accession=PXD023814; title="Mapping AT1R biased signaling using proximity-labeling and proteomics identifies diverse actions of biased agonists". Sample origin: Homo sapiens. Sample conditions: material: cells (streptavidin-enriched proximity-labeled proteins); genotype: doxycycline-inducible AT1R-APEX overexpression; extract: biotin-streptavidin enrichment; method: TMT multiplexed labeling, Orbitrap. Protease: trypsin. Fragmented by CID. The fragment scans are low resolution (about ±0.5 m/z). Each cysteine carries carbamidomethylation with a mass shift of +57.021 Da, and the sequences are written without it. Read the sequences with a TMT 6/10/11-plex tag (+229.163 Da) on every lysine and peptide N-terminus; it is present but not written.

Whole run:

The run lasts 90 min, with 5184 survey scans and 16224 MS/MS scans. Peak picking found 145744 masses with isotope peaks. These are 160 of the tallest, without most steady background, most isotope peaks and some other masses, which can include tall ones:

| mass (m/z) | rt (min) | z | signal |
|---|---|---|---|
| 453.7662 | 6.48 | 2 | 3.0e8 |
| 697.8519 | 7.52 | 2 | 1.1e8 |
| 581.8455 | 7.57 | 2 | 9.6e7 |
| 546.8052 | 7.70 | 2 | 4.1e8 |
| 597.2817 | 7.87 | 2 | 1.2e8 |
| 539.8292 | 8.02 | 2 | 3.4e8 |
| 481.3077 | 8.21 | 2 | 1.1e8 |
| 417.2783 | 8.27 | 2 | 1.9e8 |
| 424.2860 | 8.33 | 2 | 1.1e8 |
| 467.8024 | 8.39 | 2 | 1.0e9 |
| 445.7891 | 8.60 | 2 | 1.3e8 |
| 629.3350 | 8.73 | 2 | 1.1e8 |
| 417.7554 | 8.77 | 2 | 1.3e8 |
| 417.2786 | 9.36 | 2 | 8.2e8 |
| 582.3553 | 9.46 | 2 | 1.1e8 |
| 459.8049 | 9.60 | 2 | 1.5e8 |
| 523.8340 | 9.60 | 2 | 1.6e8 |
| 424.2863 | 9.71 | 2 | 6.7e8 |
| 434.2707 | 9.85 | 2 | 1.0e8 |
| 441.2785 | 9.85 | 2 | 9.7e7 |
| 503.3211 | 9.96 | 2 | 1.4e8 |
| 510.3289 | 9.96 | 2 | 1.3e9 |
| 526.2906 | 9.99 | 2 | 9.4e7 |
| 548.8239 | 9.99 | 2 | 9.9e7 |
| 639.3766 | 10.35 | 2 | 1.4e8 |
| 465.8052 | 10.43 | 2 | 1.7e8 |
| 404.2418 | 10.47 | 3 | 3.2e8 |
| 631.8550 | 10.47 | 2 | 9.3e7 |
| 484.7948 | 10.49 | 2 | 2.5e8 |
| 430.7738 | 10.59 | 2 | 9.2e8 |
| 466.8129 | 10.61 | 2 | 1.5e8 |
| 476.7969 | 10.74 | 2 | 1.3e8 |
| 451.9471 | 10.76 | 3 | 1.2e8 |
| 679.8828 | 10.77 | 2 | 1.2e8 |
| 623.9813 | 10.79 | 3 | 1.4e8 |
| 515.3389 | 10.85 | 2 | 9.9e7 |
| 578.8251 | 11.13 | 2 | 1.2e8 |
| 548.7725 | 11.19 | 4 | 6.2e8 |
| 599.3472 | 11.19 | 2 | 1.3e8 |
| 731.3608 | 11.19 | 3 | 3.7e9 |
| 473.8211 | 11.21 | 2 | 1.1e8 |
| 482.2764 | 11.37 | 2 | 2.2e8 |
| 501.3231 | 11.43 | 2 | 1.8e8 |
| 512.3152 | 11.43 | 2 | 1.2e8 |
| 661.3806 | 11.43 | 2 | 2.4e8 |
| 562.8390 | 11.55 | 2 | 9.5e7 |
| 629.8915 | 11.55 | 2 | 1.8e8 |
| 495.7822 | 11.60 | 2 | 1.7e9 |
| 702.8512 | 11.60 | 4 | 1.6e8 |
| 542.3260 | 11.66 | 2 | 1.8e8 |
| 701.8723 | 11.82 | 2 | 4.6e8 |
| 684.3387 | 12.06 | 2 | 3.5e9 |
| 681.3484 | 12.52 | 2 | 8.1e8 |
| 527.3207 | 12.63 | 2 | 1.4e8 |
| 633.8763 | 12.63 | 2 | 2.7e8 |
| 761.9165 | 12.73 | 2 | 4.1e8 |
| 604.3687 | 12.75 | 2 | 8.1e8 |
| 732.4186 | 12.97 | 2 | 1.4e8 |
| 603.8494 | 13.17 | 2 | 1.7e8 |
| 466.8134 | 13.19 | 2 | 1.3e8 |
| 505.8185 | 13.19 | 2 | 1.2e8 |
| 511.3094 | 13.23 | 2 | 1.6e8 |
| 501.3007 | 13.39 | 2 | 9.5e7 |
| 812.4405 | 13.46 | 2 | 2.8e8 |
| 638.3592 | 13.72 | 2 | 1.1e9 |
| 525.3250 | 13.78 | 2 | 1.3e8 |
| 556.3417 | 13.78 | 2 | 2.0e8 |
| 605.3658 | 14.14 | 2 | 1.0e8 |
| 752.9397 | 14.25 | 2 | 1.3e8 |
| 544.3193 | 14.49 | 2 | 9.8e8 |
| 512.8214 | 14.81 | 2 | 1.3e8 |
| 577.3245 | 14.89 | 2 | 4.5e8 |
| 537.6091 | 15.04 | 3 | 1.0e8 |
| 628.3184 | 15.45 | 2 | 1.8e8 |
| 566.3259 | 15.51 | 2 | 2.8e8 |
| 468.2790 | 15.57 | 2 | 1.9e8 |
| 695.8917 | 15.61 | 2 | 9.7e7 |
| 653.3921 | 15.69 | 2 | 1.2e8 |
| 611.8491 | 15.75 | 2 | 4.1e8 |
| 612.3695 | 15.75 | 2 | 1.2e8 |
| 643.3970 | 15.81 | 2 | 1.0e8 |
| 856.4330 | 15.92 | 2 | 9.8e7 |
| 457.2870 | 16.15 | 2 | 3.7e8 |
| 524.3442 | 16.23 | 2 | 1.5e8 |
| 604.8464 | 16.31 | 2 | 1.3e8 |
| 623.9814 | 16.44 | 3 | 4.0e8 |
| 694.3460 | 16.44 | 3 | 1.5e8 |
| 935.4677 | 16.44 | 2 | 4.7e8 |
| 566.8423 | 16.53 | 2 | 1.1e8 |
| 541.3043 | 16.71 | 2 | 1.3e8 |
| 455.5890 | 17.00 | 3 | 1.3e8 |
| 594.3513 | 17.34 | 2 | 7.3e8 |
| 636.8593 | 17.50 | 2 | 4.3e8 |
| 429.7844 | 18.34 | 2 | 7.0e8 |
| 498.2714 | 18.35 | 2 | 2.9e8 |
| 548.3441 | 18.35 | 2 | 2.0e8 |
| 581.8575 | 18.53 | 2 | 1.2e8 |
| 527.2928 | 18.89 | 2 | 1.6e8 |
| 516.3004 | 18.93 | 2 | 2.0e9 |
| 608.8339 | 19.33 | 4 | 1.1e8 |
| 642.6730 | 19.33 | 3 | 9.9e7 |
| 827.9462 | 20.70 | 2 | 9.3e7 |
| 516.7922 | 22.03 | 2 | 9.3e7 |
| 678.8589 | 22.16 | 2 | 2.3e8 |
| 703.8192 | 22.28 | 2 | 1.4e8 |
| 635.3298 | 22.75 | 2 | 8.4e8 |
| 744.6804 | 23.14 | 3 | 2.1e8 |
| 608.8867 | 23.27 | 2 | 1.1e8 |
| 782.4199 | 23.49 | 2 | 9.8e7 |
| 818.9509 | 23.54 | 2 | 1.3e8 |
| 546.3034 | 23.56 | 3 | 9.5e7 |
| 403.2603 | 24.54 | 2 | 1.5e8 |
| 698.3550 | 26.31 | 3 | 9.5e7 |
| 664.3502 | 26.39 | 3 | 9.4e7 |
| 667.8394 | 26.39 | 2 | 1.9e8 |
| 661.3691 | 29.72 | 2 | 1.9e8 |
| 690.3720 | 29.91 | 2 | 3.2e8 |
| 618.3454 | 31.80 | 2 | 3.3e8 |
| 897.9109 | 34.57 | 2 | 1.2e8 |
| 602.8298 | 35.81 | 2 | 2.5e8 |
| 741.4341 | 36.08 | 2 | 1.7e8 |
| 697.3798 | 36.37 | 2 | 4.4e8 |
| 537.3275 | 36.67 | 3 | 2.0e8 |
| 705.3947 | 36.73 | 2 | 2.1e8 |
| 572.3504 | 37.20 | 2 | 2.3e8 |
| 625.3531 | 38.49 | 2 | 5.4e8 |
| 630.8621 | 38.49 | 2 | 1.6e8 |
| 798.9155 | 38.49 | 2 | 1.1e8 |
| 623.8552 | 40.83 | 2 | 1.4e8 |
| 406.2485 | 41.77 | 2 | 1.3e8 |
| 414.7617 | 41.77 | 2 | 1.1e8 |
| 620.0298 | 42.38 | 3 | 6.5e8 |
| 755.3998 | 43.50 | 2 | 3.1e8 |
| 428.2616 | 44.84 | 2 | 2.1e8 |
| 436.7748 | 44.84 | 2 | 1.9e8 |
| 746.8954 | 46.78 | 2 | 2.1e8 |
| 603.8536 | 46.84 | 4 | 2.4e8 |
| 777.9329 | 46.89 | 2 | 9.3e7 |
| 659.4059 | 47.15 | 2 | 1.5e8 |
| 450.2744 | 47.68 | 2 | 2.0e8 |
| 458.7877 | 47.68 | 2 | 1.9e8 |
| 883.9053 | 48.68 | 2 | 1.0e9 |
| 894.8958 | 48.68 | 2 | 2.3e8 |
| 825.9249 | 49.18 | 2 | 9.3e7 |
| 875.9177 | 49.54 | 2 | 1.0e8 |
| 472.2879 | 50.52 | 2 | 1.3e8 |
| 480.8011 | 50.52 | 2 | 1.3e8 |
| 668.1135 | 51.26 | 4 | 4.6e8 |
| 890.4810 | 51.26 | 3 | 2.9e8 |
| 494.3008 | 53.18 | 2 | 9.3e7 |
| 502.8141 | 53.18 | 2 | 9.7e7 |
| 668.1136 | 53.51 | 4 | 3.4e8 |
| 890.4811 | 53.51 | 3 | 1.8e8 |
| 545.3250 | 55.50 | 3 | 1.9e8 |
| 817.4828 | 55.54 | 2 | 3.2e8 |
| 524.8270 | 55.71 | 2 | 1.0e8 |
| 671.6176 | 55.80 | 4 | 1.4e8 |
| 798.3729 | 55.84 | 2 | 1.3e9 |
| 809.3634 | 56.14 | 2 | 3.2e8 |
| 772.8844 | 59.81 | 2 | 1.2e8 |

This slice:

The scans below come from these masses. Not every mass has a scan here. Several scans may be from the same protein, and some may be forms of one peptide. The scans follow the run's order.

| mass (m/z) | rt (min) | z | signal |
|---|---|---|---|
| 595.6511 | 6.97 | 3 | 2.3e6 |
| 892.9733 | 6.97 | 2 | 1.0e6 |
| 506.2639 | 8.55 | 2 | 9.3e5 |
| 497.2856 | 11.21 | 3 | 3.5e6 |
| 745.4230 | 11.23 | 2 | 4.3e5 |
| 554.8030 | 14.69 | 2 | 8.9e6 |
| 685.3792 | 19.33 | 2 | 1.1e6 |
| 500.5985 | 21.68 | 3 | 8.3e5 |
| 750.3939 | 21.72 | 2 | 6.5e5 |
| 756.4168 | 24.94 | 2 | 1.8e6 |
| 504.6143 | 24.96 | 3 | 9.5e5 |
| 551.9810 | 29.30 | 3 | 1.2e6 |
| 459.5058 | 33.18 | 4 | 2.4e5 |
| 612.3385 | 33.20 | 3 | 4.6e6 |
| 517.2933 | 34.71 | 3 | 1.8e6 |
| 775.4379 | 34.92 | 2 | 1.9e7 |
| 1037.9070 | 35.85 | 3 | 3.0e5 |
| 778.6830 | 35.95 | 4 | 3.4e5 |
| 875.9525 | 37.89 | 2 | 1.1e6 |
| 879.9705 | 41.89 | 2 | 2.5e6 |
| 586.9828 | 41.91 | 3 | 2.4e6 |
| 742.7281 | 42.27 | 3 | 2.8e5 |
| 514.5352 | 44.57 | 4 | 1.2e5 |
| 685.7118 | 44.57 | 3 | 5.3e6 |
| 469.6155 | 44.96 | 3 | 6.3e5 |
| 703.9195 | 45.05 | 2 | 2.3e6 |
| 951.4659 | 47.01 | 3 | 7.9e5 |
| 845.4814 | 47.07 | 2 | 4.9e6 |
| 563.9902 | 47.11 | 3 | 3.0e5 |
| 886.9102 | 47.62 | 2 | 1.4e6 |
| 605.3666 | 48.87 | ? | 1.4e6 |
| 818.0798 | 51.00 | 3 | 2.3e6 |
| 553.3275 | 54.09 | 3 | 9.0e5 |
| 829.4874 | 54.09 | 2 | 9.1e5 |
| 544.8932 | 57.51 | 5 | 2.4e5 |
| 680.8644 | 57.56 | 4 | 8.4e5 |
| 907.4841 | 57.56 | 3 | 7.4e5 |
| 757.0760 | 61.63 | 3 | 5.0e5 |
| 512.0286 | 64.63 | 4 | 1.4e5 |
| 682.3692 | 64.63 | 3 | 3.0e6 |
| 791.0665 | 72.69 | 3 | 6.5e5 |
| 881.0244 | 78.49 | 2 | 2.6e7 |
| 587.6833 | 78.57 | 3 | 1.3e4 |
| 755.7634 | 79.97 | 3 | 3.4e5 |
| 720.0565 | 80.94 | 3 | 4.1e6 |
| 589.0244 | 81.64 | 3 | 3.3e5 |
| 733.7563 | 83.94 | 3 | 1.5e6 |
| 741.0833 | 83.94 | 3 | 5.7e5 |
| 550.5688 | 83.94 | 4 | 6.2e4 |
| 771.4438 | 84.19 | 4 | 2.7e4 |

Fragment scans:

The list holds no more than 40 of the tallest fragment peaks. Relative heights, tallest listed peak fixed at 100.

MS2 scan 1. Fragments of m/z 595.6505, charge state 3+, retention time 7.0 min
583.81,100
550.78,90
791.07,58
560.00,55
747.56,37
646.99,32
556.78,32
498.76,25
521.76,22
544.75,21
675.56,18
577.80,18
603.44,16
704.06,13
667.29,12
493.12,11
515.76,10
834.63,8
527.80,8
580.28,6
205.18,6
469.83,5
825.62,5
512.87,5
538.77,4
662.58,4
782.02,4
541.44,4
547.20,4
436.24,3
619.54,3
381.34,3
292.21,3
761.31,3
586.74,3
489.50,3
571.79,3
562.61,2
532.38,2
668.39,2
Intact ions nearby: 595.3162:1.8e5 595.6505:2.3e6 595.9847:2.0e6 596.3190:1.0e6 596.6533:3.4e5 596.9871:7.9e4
Possible sequences:
1. GSSSGGVKSSGGSSSV - 0.99
Annotation: 205.18 [y2], 292.21 [y3], 436.24 [y5], 493.12 [y6], 512.87 [y9++], 550.78 [b8-H2O++], 560.00 [b8++], 562.61 [y10++], 580.28 [y7], 603.44 [b9++], 619.54 [y12++], 646.99 [b10++], 667.29 [y8], 668.39 [y8 13C], 675.56 [b11++], 704.06 [b12++], 747.56 [b13++], 761.31 [b7], 782.02 [b14-H2O++], 791.07 [b14++], 834.63 [b15++]

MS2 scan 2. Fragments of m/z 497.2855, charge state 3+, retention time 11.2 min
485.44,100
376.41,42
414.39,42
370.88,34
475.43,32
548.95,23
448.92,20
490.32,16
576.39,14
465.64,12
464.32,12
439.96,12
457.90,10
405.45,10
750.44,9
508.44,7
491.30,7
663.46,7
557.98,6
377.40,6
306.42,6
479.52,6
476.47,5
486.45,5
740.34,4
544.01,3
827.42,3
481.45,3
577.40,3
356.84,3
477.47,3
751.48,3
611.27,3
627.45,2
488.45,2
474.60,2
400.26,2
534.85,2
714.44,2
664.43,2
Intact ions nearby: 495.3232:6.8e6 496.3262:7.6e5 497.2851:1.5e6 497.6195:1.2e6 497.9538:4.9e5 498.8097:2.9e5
Possible sequences:
1. PHFESSTVK - 0.99
Annotation: 370.88 [b4++], 405.45 [b5-H2O++], 414.39 [b5++], 448.92 [b6-H2O++], 457.90 [b6++], 464.32 [b2], 475.43 [y2], 476.47 [y2 13C], 508.44 [b7++], 548.95 [b8-H2O++], 557.98 [b8++], 576.39 [y3], 577.40 [y3 13C], 663.46 [y4], 664.43 [y4 13C], 740.34 [b4], 750.44 [y5], 751.48 [y5 13C], 827.42 [b5]

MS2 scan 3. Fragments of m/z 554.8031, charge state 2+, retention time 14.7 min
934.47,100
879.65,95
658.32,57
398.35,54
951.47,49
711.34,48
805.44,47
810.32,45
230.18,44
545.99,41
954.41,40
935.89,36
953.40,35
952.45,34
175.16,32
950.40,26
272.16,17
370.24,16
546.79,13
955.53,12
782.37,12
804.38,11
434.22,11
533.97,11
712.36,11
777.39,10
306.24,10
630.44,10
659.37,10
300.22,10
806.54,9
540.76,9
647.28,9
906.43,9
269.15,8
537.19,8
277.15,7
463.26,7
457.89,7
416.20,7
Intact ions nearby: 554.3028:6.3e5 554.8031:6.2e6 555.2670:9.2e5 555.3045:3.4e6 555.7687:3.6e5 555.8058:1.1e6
Possible sequences:
1. PAPYFER - 0.99
Annotation: 175.16 [y1], 370.24 [a2], 398.35 [b2], 434.22 [y3-NH3], 545.99 [p-H2O++], 658.32 [b4], 659.37 [b4 13C], 711.34 [y5], 712.36 [y5 13C], 782.37 [y6], 805.44 [b5], 806.54 [b5 13C], 934.47 [b6]

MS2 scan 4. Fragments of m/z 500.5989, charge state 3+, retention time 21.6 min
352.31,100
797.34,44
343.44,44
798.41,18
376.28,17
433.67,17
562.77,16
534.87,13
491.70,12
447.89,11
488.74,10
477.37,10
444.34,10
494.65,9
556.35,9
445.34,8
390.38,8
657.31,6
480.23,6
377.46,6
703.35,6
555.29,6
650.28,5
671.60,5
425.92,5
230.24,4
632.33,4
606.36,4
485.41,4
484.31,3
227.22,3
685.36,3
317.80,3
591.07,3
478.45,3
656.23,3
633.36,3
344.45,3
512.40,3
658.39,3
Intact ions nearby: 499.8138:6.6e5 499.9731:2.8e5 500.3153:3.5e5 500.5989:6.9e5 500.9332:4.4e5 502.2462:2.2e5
Possible sequences:
1. DMSSFPETK - 0.99
Annotation: 343.44 [y4-H2O++], 352.31 [y4++], 376.28 [y1], 377.46 [y1 13C], 425.92 [y5++], 447.89 [b6++], 477.37 [y2], 478.45 [y2 13C], 494.65 [p-H2O+++], 512.40 [b7++], 562.77 [b8++], 606.36 [y3], 650.28 [b4], 685.36 [y4-H2O], 703.35 [y4], 797.34 [b5], 798.41 [b5 13C]

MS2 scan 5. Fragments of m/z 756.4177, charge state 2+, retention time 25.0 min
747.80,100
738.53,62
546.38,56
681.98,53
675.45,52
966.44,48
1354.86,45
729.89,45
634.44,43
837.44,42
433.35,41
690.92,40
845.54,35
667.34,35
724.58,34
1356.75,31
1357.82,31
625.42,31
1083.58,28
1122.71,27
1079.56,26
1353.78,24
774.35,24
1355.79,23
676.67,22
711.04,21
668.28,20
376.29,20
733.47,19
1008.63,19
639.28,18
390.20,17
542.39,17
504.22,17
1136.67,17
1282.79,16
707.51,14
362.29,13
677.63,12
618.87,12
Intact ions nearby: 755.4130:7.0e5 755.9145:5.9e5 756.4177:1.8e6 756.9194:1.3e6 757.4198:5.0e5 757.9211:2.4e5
Possible sequences:
1. CNYAVELGK - 0.99
Annotation: 362.29 [a1], 376.29 [y1], 390.20 [b1], 433.35 [y2], 504.22 [b2], 546.38 [y3], 639.28 [a3], 667.34 [b3], 668.28 [b3 13C], 675.45 [y4], 747.80 [p-H2O++], 837.44 [b5], 845.54 [y6], 966.44 [b6], 1008.63 [y7], 1079.56 [b7], 1122.71 [y8], 1136.67 [b8]

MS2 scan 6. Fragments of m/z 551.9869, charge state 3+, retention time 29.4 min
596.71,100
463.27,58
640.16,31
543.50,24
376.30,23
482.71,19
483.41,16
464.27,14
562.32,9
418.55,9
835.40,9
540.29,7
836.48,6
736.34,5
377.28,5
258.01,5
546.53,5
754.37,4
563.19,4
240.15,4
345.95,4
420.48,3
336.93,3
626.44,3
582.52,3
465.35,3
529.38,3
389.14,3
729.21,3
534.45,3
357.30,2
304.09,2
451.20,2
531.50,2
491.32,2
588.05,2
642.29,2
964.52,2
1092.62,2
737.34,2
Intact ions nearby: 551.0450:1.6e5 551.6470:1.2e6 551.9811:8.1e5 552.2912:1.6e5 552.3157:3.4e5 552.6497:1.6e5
Possible sequences:
1. TYIEVEQVSK - 0.99
Annotation: 376.30 [y1], 377.28 [y1 13C], 418.55 [b5++], 463.27 [y2], 464.27 [y2 13C], 482.71 [b6++], 562.32 [y3], 563.19 [y3 13C], 596.71 [b8++], 640.16 [b9++], 736.34 [b4], 737.34 [b4 13C], 835.40 [b5], 964.52 [b6], 1092.62 [b7]

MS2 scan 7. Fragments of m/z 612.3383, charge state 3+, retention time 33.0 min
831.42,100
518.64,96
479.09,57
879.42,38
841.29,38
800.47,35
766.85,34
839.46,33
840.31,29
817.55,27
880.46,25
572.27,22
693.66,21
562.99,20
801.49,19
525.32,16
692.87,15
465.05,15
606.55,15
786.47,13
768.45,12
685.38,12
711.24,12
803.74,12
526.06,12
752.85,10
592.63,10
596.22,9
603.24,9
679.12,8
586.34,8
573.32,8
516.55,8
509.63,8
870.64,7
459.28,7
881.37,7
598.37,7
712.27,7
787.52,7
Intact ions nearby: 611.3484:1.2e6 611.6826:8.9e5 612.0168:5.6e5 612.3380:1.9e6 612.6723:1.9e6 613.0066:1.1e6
Possible sequences:
1. ASALIDRPAPYFER - 0.99
Annotation: 459.28 [b3], 479.09 [b7++], 518.64 [y8++], 562.99 [b9++], 572.27 [b4], 573.32 [b4 13C], 596.22 [y4-H2O], 606.55 [p-H2O+++], 685.38 [b5], 692.87 [b11++], 711.24 [y5], 712.27 [y5 13C], 766.85 [b12++], 800.47 [b6], 801.49 [b6 13C], 831.42 [b13++], 879.42 [y7], 880.46 [y7 13C]

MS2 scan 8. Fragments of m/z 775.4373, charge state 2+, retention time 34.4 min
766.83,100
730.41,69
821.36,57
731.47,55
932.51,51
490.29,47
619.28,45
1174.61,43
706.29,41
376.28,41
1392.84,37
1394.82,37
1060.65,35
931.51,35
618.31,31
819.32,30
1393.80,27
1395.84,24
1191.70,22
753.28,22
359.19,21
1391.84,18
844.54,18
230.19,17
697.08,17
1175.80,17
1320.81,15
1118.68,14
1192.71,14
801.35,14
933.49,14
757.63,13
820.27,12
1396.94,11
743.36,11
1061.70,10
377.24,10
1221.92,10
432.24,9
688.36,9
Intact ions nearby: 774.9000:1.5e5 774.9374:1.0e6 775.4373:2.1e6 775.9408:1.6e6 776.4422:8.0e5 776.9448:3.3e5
Possible sequences:
1. EMESILQNK - 0.99
Annotation: 359.19 [b1], 376.28 [y1], 377.24 [y1 13C], 490.29 [y2 or b2], 618.31 [y3], 619.28 [b3], 688.36 [b4-H2O], 706.29 [b4], 731.47 [y4], 766.83 [p-H2O++], 801.35 [b5-H2O], 819.32 [b5], 820.27 [b5 13C], 844.54 [y5], 931.51 [y6], 932.51 [b6], 933.49 [b6 13C], 1060.65 [y7], 1061.70 [y7 13C], 1174.61 [b8], 1175.80 [b8 13C], 1191.70 [y8], 1192.71 [y8 13C]

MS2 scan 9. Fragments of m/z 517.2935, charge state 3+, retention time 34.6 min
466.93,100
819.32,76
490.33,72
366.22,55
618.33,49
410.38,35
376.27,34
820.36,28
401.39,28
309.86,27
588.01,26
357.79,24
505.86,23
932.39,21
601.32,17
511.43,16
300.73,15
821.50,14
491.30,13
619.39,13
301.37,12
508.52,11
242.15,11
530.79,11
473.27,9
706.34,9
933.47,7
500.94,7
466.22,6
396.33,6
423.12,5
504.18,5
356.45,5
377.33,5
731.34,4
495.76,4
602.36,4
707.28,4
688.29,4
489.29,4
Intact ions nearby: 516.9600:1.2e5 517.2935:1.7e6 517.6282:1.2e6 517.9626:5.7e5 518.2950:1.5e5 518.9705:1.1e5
Same neutral mass as scan 8, at another charge and at about the same time. Shared peaks include scan 8's b4, b5, b6, y1, y3 and y4.
Possible sequences:
1. EMESILQNK - 0.99
Annotation: 309.86 [y3++], 366.22 [y4++], 376.27 [y1], 377.33 [y1 13C], 401.39 [b5-H2O++], 410.38 [b5++], 423.12 [y5++], 466.22 [y6++], 473.27 [y2-NH3 or b2-NH3], 490.33 [y2], 491.30 [y2 13C], 511.43 [p-H2O+++], 530.79 [y7++ or b7++], 601.32 [b3-H2O or y3-NH3], 618.33 [y3], 688.29 [b4-H2O], 706.34 [b4], 707.28 [b4 13C], 731.34 [y4], 819.32 [b5], 820.36 [b5 13C], 932.39 [b6], 933.47 [b6 13C]

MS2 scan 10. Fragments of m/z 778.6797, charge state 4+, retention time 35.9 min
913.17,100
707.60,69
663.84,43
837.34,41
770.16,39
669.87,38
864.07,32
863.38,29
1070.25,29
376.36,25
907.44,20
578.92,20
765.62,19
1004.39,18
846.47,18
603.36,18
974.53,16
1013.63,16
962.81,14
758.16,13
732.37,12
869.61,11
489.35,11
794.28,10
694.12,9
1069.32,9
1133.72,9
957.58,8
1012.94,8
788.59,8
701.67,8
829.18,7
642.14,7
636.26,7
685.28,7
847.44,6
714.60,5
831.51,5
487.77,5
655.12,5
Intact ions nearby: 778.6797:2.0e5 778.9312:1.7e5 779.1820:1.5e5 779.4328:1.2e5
Possible sequences:
1. ETSQVILRPSSSPNPTTIQNENLK - 0.99
Annotation: 376.36 [y1], 487.77 [y6++], 489.35 [y2], 578.92 [b8++], 603.36 [y3], 694.12 [y10++], 732.37 [y4], 758.16 [b12++], 846.47 [y5], 847.44 [y5 13C], 863.38 [b14++], 957.58 [y6-NH3], 962.81 [b16++], 974.53 [y6], 1012.94 [b17++], 1133.72 [b19++]

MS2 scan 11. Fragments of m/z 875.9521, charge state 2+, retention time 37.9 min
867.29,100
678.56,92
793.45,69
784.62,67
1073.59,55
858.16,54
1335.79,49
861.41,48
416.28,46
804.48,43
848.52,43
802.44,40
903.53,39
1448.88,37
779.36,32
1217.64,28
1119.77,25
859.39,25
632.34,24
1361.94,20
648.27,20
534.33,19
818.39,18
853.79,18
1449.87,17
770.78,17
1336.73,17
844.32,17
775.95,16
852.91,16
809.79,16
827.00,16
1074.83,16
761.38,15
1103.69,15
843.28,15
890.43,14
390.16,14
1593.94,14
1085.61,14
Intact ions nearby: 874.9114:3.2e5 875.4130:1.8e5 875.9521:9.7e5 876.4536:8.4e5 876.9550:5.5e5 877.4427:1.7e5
Possible sequences:
1. CIETGAPDGSFLVR - 0.80
Annotation: 390.16 [b1], 534.33 [y4], 632.34 [b3], 678.56 [y6], 793.45 [y7], 861.41 [b6], 867.29 [p-H2O++], 890.43 [y8], 1073.59 [b8], 1119.77 [y11], 1217.64 [b10], 1361.94 [y13]

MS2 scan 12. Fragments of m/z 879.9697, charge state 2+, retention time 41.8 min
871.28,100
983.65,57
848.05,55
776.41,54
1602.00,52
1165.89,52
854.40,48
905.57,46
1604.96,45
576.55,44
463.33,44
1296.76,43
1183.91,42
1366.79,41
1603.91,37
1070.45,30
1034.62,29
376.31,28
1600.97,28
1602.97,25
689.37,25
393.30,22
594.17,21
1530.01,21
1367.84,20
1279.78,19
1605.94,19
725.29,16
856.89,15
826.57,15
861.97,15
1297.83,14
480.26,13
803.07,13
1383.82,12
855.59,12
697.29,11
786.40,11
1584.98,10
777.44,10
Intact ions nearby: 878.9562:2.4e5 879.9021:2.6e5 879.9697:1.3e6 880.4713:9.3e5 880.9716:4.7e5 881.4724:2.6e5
Possible sequences:
1. YSNMEESLLSK - 0.99
Annotation: 376.31 [y1], 393.30 [b1], 463.33 [y2], 480.26 [b2], 576.55 [y3], 594.17 [b3], 689.37 [y4], 697.29 [a4], 725.29 [b4], 776.41 [y5], 777.44 [y5 13C], 854.40 [b5], 855.59 [b5 13C], 871.28 [p-H2O++], 905.57 [y6], 983.65 [b6], 1034.62 [y7], 1070.45 [b7], 1165.89 [y8], 1279.78 [y9], 1296.76 [b9], 1297.83 [b9 13C], 1366.79 [y10], 1367.84 [y10 13C], 1383.82 [b10]

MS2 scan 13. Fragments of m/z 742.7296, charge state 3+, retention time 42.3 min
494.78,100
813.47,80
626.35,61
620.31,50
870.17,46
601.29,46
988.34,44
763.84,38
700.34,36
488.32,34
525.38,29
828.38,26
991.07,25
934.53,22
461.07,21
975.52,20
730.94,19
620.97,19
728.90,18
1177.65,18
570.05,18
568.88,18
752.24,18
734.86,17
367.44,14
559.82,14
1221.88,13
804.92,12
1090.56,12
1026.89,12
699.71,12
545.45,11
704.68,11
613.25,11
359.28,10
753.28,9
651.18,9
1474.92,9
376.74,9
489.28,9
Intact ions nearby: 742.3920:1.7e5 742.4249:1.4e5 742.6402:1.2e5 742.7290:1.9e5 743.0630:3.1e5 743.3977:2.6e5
Possible sequences:
1. HVGQTPAESDFQVLEIAR - 0.99
Annotation: 359.28 [y3], 376.74 [b5++], 461.07 [b7++], 488.32 [y4], 489.28 [y4 13C], 525.38 [b8++], 559.82 [b9-H2O++], 568.88 [b9++], 601.29 [y5], 626.35 [b10++], 651.18 [b4], 699.71 [b11++], 700.34 [y6], 728.90 [y13-H2O++], 752.24 [b5], 753.28 [b5 13C], 763.84 [b12++], 813.47 [b13++], 828.38 [y7], 870.17 [b14++], 934.53 [b15++], 975.52 [y8], 991.07 [b16++], 1026.89 [b17++], 1090.56 [y9], 1177.65 [y10], 1474.92 [y13]

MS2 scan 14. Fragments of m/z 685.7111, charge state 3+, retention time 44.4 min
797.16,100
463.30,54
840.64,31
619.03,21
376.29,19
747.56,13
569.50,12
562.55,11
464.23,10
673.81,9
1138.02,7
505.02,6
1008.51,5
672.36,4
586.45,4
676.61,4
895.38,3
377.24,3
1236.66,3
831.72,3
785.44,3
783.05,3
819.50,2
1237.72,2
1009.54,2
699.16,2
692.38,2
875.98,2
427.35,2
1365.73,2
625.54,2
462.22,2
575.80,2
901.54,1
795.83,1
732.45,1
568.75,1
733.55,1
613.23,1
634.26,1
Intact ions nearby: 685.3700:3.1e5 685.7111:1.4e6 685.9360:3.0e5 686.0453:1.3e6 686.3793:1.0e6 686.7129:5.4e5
Against scan 6, this peptide measures about 401.17 Da heavier. The peaks in common include scan 6's y1, y2 and y3. Shifted by that mass, divided by the ion's charge: that scan's b5 to 1236.66 (b8 here), b5++ to 619.03 (b8++ here), b6 to 1365.73 (b9 here), b8++ to 797.16 (b11++ here), b9++ to 840.64 (b12++ here).
Possible sequences:
1. LQCTYIEVEQVSK - 0.99
Annotation: 376.29 [y1], 377.24 [y1 13C], 463.30 [y2], 464.23 [y2 13C], 505.02 [b6++], 562.55 [y3], 569.50 [b7++], 619.03 [b8++], 672.36 [y4-H2O], 732.45 [b4], 747.56 [b10++], 797.16 [b11++], 819.50 [y5], 840.64 [b12++], 895.38 [b5], 1008.51 [b6], 1009.54 [b6 13C], 1236.66 [b8], 1237.72 [b8 13C], 1365.73 [b9]

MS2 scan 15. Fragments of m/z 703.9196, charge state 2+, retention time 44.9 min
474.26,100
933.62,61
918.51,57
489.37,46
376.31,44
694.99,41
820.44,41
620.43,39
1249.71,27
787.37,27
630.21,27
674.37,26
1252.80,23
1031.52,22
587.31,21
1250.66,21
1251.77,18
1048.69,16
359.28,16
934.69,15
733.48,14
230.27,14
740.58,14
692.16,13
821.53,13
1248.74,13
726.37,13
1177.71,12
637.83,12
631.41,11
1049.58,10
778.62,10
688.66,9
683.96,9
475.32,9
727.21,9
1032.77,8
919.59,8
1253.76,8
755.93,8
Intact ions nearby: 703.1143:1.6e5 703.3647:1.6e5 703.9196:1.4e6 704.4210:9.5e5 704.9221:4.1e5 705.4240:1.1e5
Possible sequences:
1. EDISIMIK - 0.99
Annotation: 359.28 [b1 or y1-NH3], 376.31 [y1], 474.26 [b2], 475.32 [b2 13C], 489.37 [y2], 587.31 [b3], 620.43 [y3], 674.37 [b4], 694.99 [p-H2O++], 733.48 [y4], 787.37 [b5], 820.44 [y5], 821.53 [y5 13C], 918.51 [b6], 919.59 [b6 13C], 933.62 [y6], 934.69 [y6 13C], 1031.52 [b7], 1048.69 [y7], 1049.58 [y7 13C]

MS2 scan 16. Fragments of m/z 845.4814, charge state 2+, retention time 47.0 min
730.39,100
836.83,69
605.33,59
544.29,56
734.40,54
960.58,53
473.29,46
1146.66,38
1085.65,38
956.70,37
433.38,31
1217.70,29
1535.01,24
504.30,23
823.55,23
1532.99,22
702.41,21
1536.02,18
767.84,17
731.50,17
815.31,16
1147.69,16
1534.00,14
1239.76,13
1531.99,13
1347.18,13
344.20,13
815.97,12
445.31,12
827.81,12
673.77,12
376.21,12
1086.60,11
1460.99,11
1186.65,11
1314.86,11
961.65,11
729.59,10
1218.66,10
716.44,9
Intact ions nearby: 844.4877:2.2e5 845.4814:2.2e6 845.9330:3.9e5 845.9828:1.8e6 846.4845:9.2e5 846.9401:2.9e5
Possible sequences:
1. NEAWILETAGK - 0.99
Annotation: 344.20 [b1], 376.21 [y1], 433.38 [y2], 445.31 [a2], 473.29 [b2], 504.30 [y3], 544.29 [b3], 605.33 [y4], 673.77 [y10++], 702.41 [a4], 716.44 [y5-H2O], 730.39 [b4], 731.50 [b4 13C], 734.40 [y5], 836.83 [p-H2O++], 956.70 [b6], 960.58 [y7], 961.65 [y7 13C], 1085.65 [b7], 1086.60 [b7 13C], 1146.66 [y8], 1147.69 [y8 13C], 1186.65 [b8], 1217.70 [y9], 1218.66 [y9 13C]

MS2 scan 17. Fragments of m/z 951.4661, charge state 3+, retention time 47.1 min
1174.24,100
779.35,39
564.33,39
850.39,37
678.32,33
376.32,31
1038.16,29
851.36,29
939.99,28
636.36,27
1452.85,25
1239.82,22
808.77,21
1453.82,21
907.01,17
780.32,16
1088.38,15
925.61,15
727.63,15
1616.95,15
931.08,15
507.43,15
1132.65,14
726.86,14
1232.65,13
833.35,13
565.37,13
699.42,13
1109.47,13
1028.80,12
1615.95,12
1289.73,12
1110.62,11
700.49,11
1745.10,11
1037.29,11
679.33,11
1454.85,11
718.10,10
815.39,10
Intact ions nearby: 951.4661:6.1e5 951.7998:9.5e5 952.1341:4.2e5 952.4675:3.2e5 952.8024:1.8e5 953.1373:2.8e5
Possible sequences:
1. IQDLDTTDTGYYQCVATNGMK - 0.99
Annotation: 376.32 [y1], 507.43 [y2], 564.33 [y3], 565.37 [y3 13C], 636.36 [b10-H2O++], 678.32 [y4], 679.33 [y4 13C], 699.42 [b4], 718.10 [b11-H2O++], 726.86 [b11++], 779.35 [y5], 780.32 [y5 13C], 808.77 [b12++], 833.35 [y6-NH3], 850.39 [y6], 1088.38 [b17++], 1109.47 [y8], 1232.65 [b9], 1289.73 [b10], 1452.85 [b11], 1453.82 [b11 13C], 1615.95 [b12], 1616.95 [b12 13C]

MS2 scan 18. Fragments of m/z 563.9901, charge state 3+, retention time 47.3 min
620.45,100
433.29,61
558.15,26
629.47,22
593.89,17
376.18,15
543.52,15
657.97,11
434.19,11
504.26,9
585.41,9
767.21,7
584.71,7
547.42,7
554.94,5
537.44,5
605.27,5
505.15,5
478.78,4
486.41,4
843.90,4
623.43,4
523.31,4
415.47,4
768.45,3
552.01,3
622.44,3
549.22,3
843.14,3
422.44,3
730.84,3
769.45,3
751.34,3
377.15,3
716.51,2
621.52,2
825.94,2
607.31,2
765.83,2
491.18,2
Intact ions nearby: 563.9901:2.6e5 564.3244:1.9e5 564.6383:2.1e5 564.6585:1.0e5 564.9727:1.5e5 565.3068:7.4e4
The same neutral mass as scan 16, in a different charge state and at about the same time. The peaks in common include that scan's y1, y2, y3 and y4.
Possible sequences:
1. NEAWILETAGK - 0.99
Annotation: 376.18 [y1], 377.15 [y1 13C], 433.29 [y2], 434.19 [y2 13C], 478.78 [b6++], 504.26 [y3], 543.52 [b7++], 558.15 [p-H2O+++], 593.89 [b8++], 605.27 [y4], 620.45 [b9-H2O++], 629.47 [b9++], 657.97 [b10++]

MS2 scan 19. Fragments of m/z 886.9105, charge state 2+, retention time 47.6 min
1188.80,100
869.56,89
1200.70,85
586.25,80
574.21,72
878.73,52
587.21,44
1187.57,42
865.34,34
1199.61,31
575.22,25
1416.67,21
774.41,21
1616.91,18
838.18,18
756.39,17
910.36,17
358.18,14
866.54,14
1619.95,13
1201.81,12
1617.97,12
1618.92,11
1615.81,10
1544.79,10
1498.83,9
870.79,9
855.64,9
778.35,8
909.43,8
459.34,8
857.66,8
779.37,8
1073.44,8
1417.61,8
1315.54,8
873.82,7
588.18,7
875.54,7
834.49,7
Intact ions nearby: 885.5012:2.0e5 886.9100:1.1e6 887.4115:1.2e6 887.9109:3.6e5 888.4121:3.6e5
Possible sequences:
1. QTDFGMYDYFTR - 0.99
Annotation: 358.18 [b1], 459.34 [b2], 574.21 [b3], 575.22 [b3 13C], 586.25 [y4], 778.35 [b5], 878.73 [p-NH3++], 909.43 [b6], 1187.57 [b8], 1199.61 [y9]

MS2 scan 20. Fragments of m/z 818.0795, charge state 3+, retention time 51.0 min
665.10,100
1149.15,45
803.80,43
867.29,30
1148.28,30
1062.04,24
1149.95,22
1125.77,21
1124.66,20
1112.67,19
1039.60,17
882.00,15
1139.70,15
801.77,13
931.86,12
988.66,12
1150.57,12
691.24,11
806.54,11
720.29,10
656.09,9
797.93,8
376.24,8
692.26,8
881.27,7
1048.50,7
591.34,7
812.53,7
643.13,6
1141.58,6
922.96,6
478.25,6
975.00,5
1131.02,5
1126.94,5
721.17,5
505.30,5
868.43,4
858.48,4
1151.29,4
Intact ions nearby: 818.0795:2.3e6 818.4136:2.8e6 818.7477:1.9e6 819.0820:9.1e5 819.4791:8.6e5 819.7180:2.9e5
Possible sequences: no reliable match

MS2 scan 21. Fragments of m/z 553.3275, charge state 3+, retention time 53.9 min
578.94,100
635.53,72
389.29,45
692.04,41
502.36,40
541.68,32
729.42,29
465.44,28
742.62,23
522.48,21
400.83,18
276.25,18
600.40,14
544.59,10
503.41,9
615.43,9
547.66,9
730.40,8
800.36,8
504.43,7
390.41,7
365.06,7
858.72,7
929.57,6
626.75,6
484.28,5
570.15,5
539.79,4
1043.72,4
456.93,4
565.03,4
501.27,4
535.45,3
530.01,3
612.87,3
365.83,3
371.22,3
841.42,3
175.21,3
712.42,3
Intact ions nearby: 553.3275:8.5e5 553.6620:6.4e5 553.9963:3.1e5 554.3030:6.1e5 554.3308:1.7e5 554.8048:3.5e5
Possible sequences:
1. ITGVEAENLLLTR - 0.99
Annotation: 175.21 [y1], 276.25 [y2], 371.22 [y3-H2O], 389.29 [y3], 390.41 [y3 13C], 400.83 [b6++], 465.44 [y8++ or b7++], 501.27 [b3], 502.36 [y4], 503.41 [y4 13C], 522.48 [b8++], 530.01 [y9++], 547.66 [p-H2O+++], 578.94 [b9++], 600.40 [b4], 615.43 [y5], 635.53 [b10++], 692.04 [b11++], 729.42 [b5 or y6], 742.62 [b12++], 800.36 [b6], 1043.72 [b8]

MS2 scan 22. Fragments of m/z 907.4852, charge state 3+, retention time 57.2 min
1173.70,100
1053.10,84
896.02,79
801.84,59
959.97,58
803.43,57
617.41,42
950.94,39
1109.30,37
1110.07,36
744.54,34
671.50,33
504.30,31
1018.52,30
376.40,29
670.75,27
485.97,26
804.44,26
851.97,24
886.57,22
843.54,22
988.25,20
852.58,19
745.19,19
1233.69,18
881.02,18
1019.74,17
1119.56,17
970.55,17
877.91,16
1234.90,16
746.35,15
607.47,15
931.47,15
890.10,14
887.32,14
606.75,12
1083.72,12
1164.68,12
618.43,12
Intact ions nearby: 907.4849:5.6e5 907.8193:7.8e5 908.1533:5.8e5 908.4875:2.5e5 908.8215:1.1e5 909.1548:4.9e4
Possible sequences:
1. EIHDFVLEQFNTSQGELQK - 0.99
Annotation: 376.40 [y1], 485.97 [b6++], 504.30 [y2], 606.75 [b8++], 617.41 [y3], 618.43 [y3 13C], 670.75 [b9++], 744.54 [b10++], 801.84 [b11++], 803.43 [y5], 804.44 [y5 13C], 851.97 [b12++], 886.57 [b13-H2O++], 931.47 [y6], 959.97 [b14++], 970.55 [b6], 988.25 [b15++], 1018.52 [y7], 1083.72 [b7], 1109.30 [b17++], 1119.56 [y8], 1233.69 [y9]

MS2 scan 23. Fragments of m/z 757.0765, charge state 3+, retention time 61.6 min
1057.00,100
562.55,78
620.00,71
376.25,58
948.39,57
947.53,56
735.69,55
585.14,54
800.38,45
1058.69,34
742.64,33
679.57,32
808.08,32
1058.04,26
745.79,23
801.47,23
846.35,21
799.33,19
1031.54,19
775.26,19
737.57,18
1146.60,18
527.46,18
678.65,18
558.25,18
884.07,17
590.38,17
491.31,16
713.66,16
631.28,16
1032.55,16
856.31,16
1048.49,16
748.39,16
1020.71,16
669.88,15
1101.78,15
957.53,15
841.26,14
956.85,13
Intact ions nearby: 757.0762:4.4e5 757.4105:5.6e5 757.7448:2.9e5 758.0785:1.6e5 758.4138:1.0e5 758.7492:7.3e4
Possible sequences:
1. GALSPGGFDDSTLPLVDK, carrying a sodium ion in place of a proton (+21.982 Da) at an undetermined site - 0.90
Annotation: 376.25 [y1], 491.31 [y2], 558.25 [b4], 585.14 [b10++], 590.38 [y3], 620.00 [y9++], 669.88 [b12-H2O++], 678.65 [b12++], 735.69 [b13++], 800.38 [y5], 801.47 [y5 13C], 808.08 [y13++], 856.31 [y14++], 947.53 [b17++], 956.85 [y16++], 1031.54 [b9], 1101.78 [y8]

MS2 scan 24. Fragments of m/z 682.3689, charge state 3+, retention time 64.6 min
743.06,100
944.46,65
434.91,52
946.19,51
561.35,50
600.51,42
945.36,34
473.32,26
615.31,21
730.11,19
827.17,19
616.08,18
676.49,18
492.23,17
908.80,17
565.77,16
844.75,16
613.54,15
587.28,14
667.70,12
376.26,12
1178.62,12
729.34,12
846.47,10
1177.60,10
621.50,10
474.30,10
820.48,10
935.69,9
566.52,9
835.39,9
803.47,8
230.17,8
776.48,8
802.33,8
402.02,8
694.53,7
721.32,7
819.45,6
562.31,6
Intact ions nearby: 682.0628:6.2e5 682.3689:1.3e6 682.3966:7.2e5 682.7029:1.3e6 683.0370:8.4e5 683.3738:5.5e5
Possible sequences:
1. YTLNVLEDLGDGQK + a sodium ion in place of a proton (+21.982 Da) (site open) - 0.90
Annotation: 376.26 [y1], 492.23 [y7++], 561.35 [y3], 562.31 [y3 13C], 600.51 [b8++], 613.54 [y9++], 721.32 [b4], 743.06 [b11++], 776.48 [y12++], 802.33 [b5-H2O], 803.47 [b5-NH3], 820.48 [b5], 827.17 [y13++], 835.39 [b13++], 846.47 [y6]

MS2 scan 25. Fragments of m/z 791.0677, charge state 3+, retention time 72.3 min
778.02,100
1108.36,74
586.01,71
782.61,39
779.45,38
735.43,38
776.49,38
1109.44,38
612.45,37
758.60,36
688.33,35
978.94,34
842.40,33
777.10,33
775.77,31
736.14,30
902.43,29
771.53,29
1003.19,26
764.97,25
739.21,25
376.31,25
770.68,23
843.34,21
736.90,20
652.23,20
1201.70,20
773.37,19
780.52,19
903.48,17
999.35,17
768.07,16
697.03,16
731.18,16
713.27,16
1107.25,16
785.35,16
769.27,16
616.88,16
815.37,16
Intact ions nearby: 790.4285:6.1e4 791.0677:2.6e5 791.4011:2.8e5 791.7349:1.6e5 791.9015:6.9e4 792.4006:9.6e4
Possible sequences: no confident match

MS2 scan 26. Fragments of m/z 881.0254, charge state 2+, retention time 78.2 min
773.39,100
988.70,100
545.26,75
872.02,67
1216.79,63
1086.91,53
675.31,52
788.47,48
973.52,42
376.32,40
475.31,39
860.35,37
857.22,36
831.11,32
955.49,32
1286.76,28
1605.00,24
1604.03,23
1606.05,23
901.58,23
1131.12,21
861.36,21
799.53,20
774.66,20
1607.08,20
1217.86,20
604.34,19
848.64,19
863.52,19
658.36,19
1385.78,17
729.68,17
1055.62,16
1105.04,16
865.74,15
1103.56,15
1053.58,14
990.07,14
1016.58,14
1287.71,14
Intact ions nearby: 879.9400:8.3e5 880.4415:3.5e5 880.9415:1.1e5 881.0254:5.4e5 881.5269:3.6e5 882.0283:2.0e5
Possible sequences:
1. SLDLDSIIAEVK - 0.99
Annotation: 376.32 [y1], 475.31 [y2], 545.26 [b3], 604.34 [y3], 658.36 [b4], 675.31 [y4], 773.39 [b5], 788.47 [y5], 860.35 [b6], 861.36 [b6 13C], 872.02 [p-H2O++], 901.58 [y6], 955.49 [b7-H2O], 973.52 [b7], 988.70 [y7], 1103.56 [y8], 1216.79 [y9], 1217.86 [y9 13C], 1286.76 [b10], 1287.71 [b10 13C], 1385.78 [b11]

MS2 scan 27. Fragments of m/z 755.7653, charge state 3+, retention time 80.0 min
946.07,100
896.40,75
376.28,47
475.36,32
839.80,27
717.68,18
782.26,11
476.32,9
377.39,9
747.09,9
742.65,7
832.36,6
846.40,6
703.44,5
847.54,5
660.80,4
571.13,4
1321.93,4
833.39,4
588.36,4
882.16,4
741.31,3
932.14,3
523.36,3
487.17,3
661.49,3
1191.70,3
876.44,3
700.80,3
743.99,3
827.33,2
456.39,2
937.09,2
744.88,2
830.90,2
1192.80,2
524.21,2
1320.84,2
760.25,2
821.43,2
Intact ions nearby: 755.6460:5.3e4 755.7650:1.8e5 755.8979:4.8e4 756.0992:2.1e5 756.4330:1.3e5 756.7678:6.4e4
Possible sequences:
1. LLDTSSPTFELEDLVK - 0.90
Annotation: 376.28 [y1], 377.39 [y1 13C], 456.39 [b2], 475.36 [y2], 476.32 [y2 13C], 588.36 [y3], 660.80 [b10++], 703.44 [y4], 717.68 [b11++], 741.31 [b5-H2O], 782.26 [b12++], 832.36 [y5], 833.39 [y5 13C], 839.80 [b13++], 846.40 [b6], 896.40 [b14++], 1191.70 [b9], 1192.80 [b9 13C]

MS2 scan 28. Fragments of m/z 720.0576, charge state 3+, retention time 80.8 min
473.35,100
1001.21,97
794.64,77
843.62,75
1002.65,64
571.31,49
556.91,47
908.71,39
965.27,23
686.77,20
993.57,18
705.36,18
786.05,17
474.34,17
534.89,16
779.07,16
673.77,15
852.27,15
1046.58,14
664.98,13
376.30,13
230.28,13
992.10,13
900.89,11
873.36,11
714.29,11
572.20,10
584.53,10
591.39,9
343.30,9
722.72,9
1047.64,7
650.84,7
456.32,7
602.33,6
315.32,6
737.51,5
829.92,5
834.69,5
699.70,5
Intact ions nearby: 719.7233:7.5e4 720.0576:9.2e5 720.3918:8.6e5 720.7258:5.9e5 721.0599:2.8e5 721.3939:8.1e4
Possible sequences: unidentified

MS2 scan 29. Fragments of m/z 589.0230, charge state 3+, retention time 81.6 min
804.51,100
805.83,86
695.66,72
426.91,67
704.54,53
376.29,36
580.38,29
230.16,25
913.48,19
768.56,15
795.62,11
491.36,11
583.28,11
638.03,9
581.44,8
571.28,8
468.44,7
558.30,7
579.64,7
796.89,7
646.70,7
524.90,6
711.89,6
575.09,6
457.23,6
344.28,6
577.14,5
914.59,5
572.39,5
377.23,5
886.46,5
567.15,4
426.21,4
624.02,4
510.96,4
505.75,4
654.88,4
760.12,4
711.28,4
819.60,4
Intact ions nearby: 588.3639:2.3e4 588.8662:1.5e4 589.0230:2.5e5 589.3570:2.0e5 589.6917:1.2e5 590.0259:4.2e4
Possible sequences: none found

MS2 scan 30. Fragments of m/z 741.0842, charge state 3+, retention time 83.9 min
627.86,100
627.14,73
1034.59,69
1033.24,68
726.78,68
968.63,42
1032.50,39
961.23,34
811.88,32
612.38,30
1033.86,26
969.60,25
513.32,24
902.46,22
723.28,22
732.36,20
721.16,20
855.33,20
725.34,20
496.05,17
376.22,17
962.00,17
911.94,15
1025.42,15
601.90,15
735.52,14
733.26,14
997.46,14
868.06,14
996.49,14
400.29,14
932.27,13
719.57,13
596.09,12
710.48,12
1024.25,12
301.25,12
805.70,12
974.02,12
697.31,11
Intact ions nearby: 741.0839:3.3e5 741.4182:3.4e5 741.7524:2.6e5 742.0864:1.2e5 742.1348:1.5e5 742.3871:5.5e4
Possible sequences: unknown

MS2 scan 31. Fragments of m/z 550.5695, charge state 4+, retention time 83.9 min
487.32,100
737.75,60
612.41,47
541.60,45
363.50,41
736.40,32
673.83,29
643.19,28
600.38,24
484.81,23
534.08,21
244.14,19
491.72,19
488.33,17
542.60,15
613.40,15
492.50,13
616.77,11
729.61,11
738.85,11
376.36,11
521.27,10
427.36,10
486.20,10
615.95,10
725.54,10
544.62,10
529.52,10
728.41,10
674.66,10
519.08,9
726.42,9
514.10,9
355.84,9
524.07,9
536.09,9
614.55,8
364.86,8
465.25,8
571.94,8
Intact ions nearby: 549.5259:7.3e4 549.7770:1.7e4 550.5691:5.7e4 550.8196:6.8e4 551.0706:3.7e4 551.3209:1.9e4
Possible sequences:
1. AVIVIQDIFGWQLPNTR - 0.99
Annotation: 363.50 [b5++], 364.86 [y6++], 486.20 [y8++], 487.32 [y4], 488.33 [y4 13C], 541.60 [b8++], 600.38 [y5], 612.41 [b4], 613.40 [b4 13C], 673.83 [y11++], 725.54 [b5], 728.41 [y6], 736.40 [b11++], 737.75 [y12++]

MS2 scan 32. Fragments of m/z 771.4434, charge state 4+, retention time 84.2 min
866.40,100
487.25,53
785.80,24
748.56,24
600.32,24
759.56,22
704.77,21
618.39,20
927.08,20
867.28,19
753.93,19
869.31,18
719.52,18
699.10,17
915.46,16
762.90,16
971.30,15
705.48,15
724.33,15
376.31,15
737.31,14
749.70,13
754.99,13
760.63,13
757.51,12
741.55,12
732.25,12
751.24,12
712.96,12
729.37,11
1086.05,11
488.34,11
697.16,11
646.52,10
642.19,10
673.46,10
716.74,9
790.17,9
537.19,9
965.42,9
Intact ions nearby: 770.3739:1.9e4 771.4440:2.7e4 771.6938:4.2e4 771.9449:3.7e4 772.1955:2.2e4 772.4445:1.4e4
Possible sequences:
1. SPVDAGKAVIVIQDIFGWQLPNTR - 0.90
Annotation: 487.25 [y4], 488.34 [y4 13C], 600.32 [y5], 699.10 [b10++ or b5], 748.56 [b11++], 869.31 [b13++], 971.30 [y8]

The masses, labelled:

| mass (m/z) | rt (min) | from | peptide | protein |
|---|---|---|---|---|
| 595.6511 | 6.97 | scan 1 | GSSSGGVKSSGGSSSV | KRT1 (or a close relative), a contaminant |
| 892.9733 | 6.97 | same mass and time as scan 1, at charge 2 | GSSSGGVKSSGGSSSV | KRT1 (or a close relative), a contaminant |
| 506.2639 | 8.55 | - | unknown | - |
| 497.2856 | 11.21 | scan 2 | PHFESSTVK | EPB41L3 |
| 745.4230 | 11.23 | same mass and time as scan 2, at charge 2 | PHFESSTVK | EPB41L3 |
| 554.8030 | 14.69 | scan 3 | PAPYFER | EPB41L3 |
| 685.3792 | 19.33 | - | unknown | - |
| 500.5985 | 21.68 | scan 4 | DMSSFPETK | PLCG1 |
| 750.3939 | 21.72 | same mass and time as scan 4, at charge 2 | DMSSFPETK | PLCG1 |
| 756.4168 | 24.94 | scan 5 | CNYAVELGK | PLS3 (or a close relative) |
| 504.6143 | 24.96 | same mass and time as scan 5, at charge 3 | CNYAVELGK | PLS3 (or a close relative) |
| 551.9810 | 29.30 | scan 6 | TYIEVEQVSK | SCRN2 |
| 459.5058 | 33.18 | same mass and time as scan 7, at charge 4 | ASALIDRPAPYFER | EPB41L3 |
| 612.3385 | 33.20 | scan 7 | ASALIDRPAPYFER | EPB41L3 |
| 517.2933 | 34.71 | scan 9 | EMESILQNK | SCRN3 |
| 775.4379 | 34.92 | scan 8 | EMESILQNK | SCRN3 |
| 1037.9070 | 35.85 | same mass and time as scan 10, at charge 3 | ETSQVILRPSSSPNPTTIQNENLK | KIDINS220 |
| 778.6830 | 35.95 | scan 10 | ETSQVILRPSSSPNPTTIQNENLK | KIDINS220 |
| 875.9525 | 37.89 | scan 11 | CIETGAPDGSFLVR (uncertain) | PLCG1, if the peptide is right |
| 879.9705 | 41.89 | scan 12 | YSNMEESLLSK | PI4KA |
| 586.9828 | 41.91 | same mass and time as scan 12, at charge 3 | YSNMEESLLSK | PI4KA |
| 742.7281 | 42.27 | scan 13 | HVGQTPAESDFQVLEIAR | FARP2 |
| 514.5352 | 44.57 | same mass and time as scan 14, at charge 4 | LQCTYIEVEQVSK | SCRN2 |
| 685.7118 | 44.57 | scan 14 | LQCTYIEVEQVSK | SCRN2 |
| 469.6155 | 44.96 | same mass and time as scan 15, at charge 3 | EDISIMIK | PI4KA (or a close relative) |
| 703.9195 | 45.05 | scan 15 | EDISIMIK | PI4KA (or a close relative) |
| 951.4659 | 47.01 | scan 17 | IQDLDTTDTGYYQCVATNGMK | ROR2 |
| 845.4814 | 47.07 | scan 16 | NEAWILETAGK | SCRN3 |
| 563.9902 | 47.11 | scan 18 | NEAWILETAGK | SCRN3 |
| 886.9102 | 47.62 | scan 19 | QTDFGMYDYFTR | PI4KA (or a close relative) |
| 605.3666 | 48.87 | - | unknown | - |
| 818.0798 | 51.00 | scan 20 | unknown | - |
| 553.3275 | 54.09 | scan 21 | ITGVEAENLLLTR | PTPN11 |
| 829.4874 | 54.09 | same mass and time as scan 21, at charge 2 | ITGVEAENLLLTR | PTPN11 |
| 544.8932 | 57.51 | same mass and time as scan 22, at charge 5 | EIHDFVLEQFNTSQGELQK | PI4KA |
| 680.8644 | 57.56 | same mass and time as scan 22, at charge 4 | EIHDFVLEQFNTSQGELQK | PI4KA |
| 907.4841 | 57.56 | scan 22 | EIHDFVLEQFNTSQGELQK | PI4KA |
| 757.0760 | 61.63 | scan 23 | GALSPGGFDDSTLPLVDK, carrying a sodium ion in place of a proton (+21.982 Da) at an undetermined site | ARVCF |
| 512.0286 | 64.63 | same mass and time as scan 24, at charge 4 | YTLNVLEDLGDGQK with a sodium ion in place of a proton (+21.982 Da) (unlocalised) | PLS3 |
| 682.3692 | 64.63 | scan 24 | YTLNVLEDLGDGQK + a sodium ion in place of a proton (+21.982 Da) (site open) | PLS3 |
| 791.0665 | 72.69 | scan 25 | unknown | - |
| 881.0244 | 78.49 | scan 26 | SLDLDSIIAEVK | KRT1 (or a close relative), a contaminant |
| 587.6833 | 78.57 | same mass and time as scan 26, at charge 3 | SLDLDSIIAEVK | KRT1 (or a close relative), a contaminant |
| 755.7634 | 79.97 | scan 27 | LLDTSSPTFELEDLVK | SCRN3 |
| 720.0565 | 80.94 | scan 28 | unknown | - |
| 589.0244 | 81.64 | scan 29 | unknown | - |
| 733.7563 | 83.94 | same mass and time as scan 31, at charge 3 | AVIVIQDIFGWQLPNTR | CMBL |
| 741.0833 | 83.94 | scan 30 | unknown | - |
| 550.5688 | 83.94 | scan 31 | AVIVIQDIFGWQLPNTR | CMBL |
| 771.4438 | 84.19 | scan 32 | SPVDAGKAVIVIQDIFGWQLPNTR | CMBL |

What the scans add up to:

- Scans 1 and 26: 2 peptides of Keratin, type II cytoskeletal 1 (KRT1, P04264), a common contaminant. These scans cover residues 344-355 and 617-632 of its 644 residues.
- Scans 2, 3 and 7: 3 peptides of Band 4.1-like protein 3 (EPB41L3, Q9Y2J2). These scans cover residues 419-432 and 944-952 of its 1087 residues.
- Scans 5 and 24: 2 peptides of Plastin-3 (PLS3, P13797). These scans cover residues 463-471 and 505-518 of its 630 residues. 1 of the peptides could also come from a close relative.
- Scans 6 and 14: 2 peptides of Secernin-2 (SCRN2, Q96FV2). These scans cover residues 57-69 of its 425 residues.
- Scans 8, 9, 16, 18 and 27: 3 peptides of Secernin-3 (SCRN3, Q0VDG4). These scans cover residues 162-172, 321-336 and 384-392 of its 424 residues.
- Scans 12, 15, 19 and 22: 4 peptides of Phosphatidylinositol 4-kinase alpha (PI4KA, P42356). These scans cover residues 197-207, 398-416, 1402-1409 and 1911-1922 of its 2102 residues. 2 of the peptides could also come from a close relative.
- Scans 31 and 32: 2 peptides of Carboxymethylenebutenolidase homolog (CMBL, Q96DG6). These scans cover residues 37-60 of its 245 residues.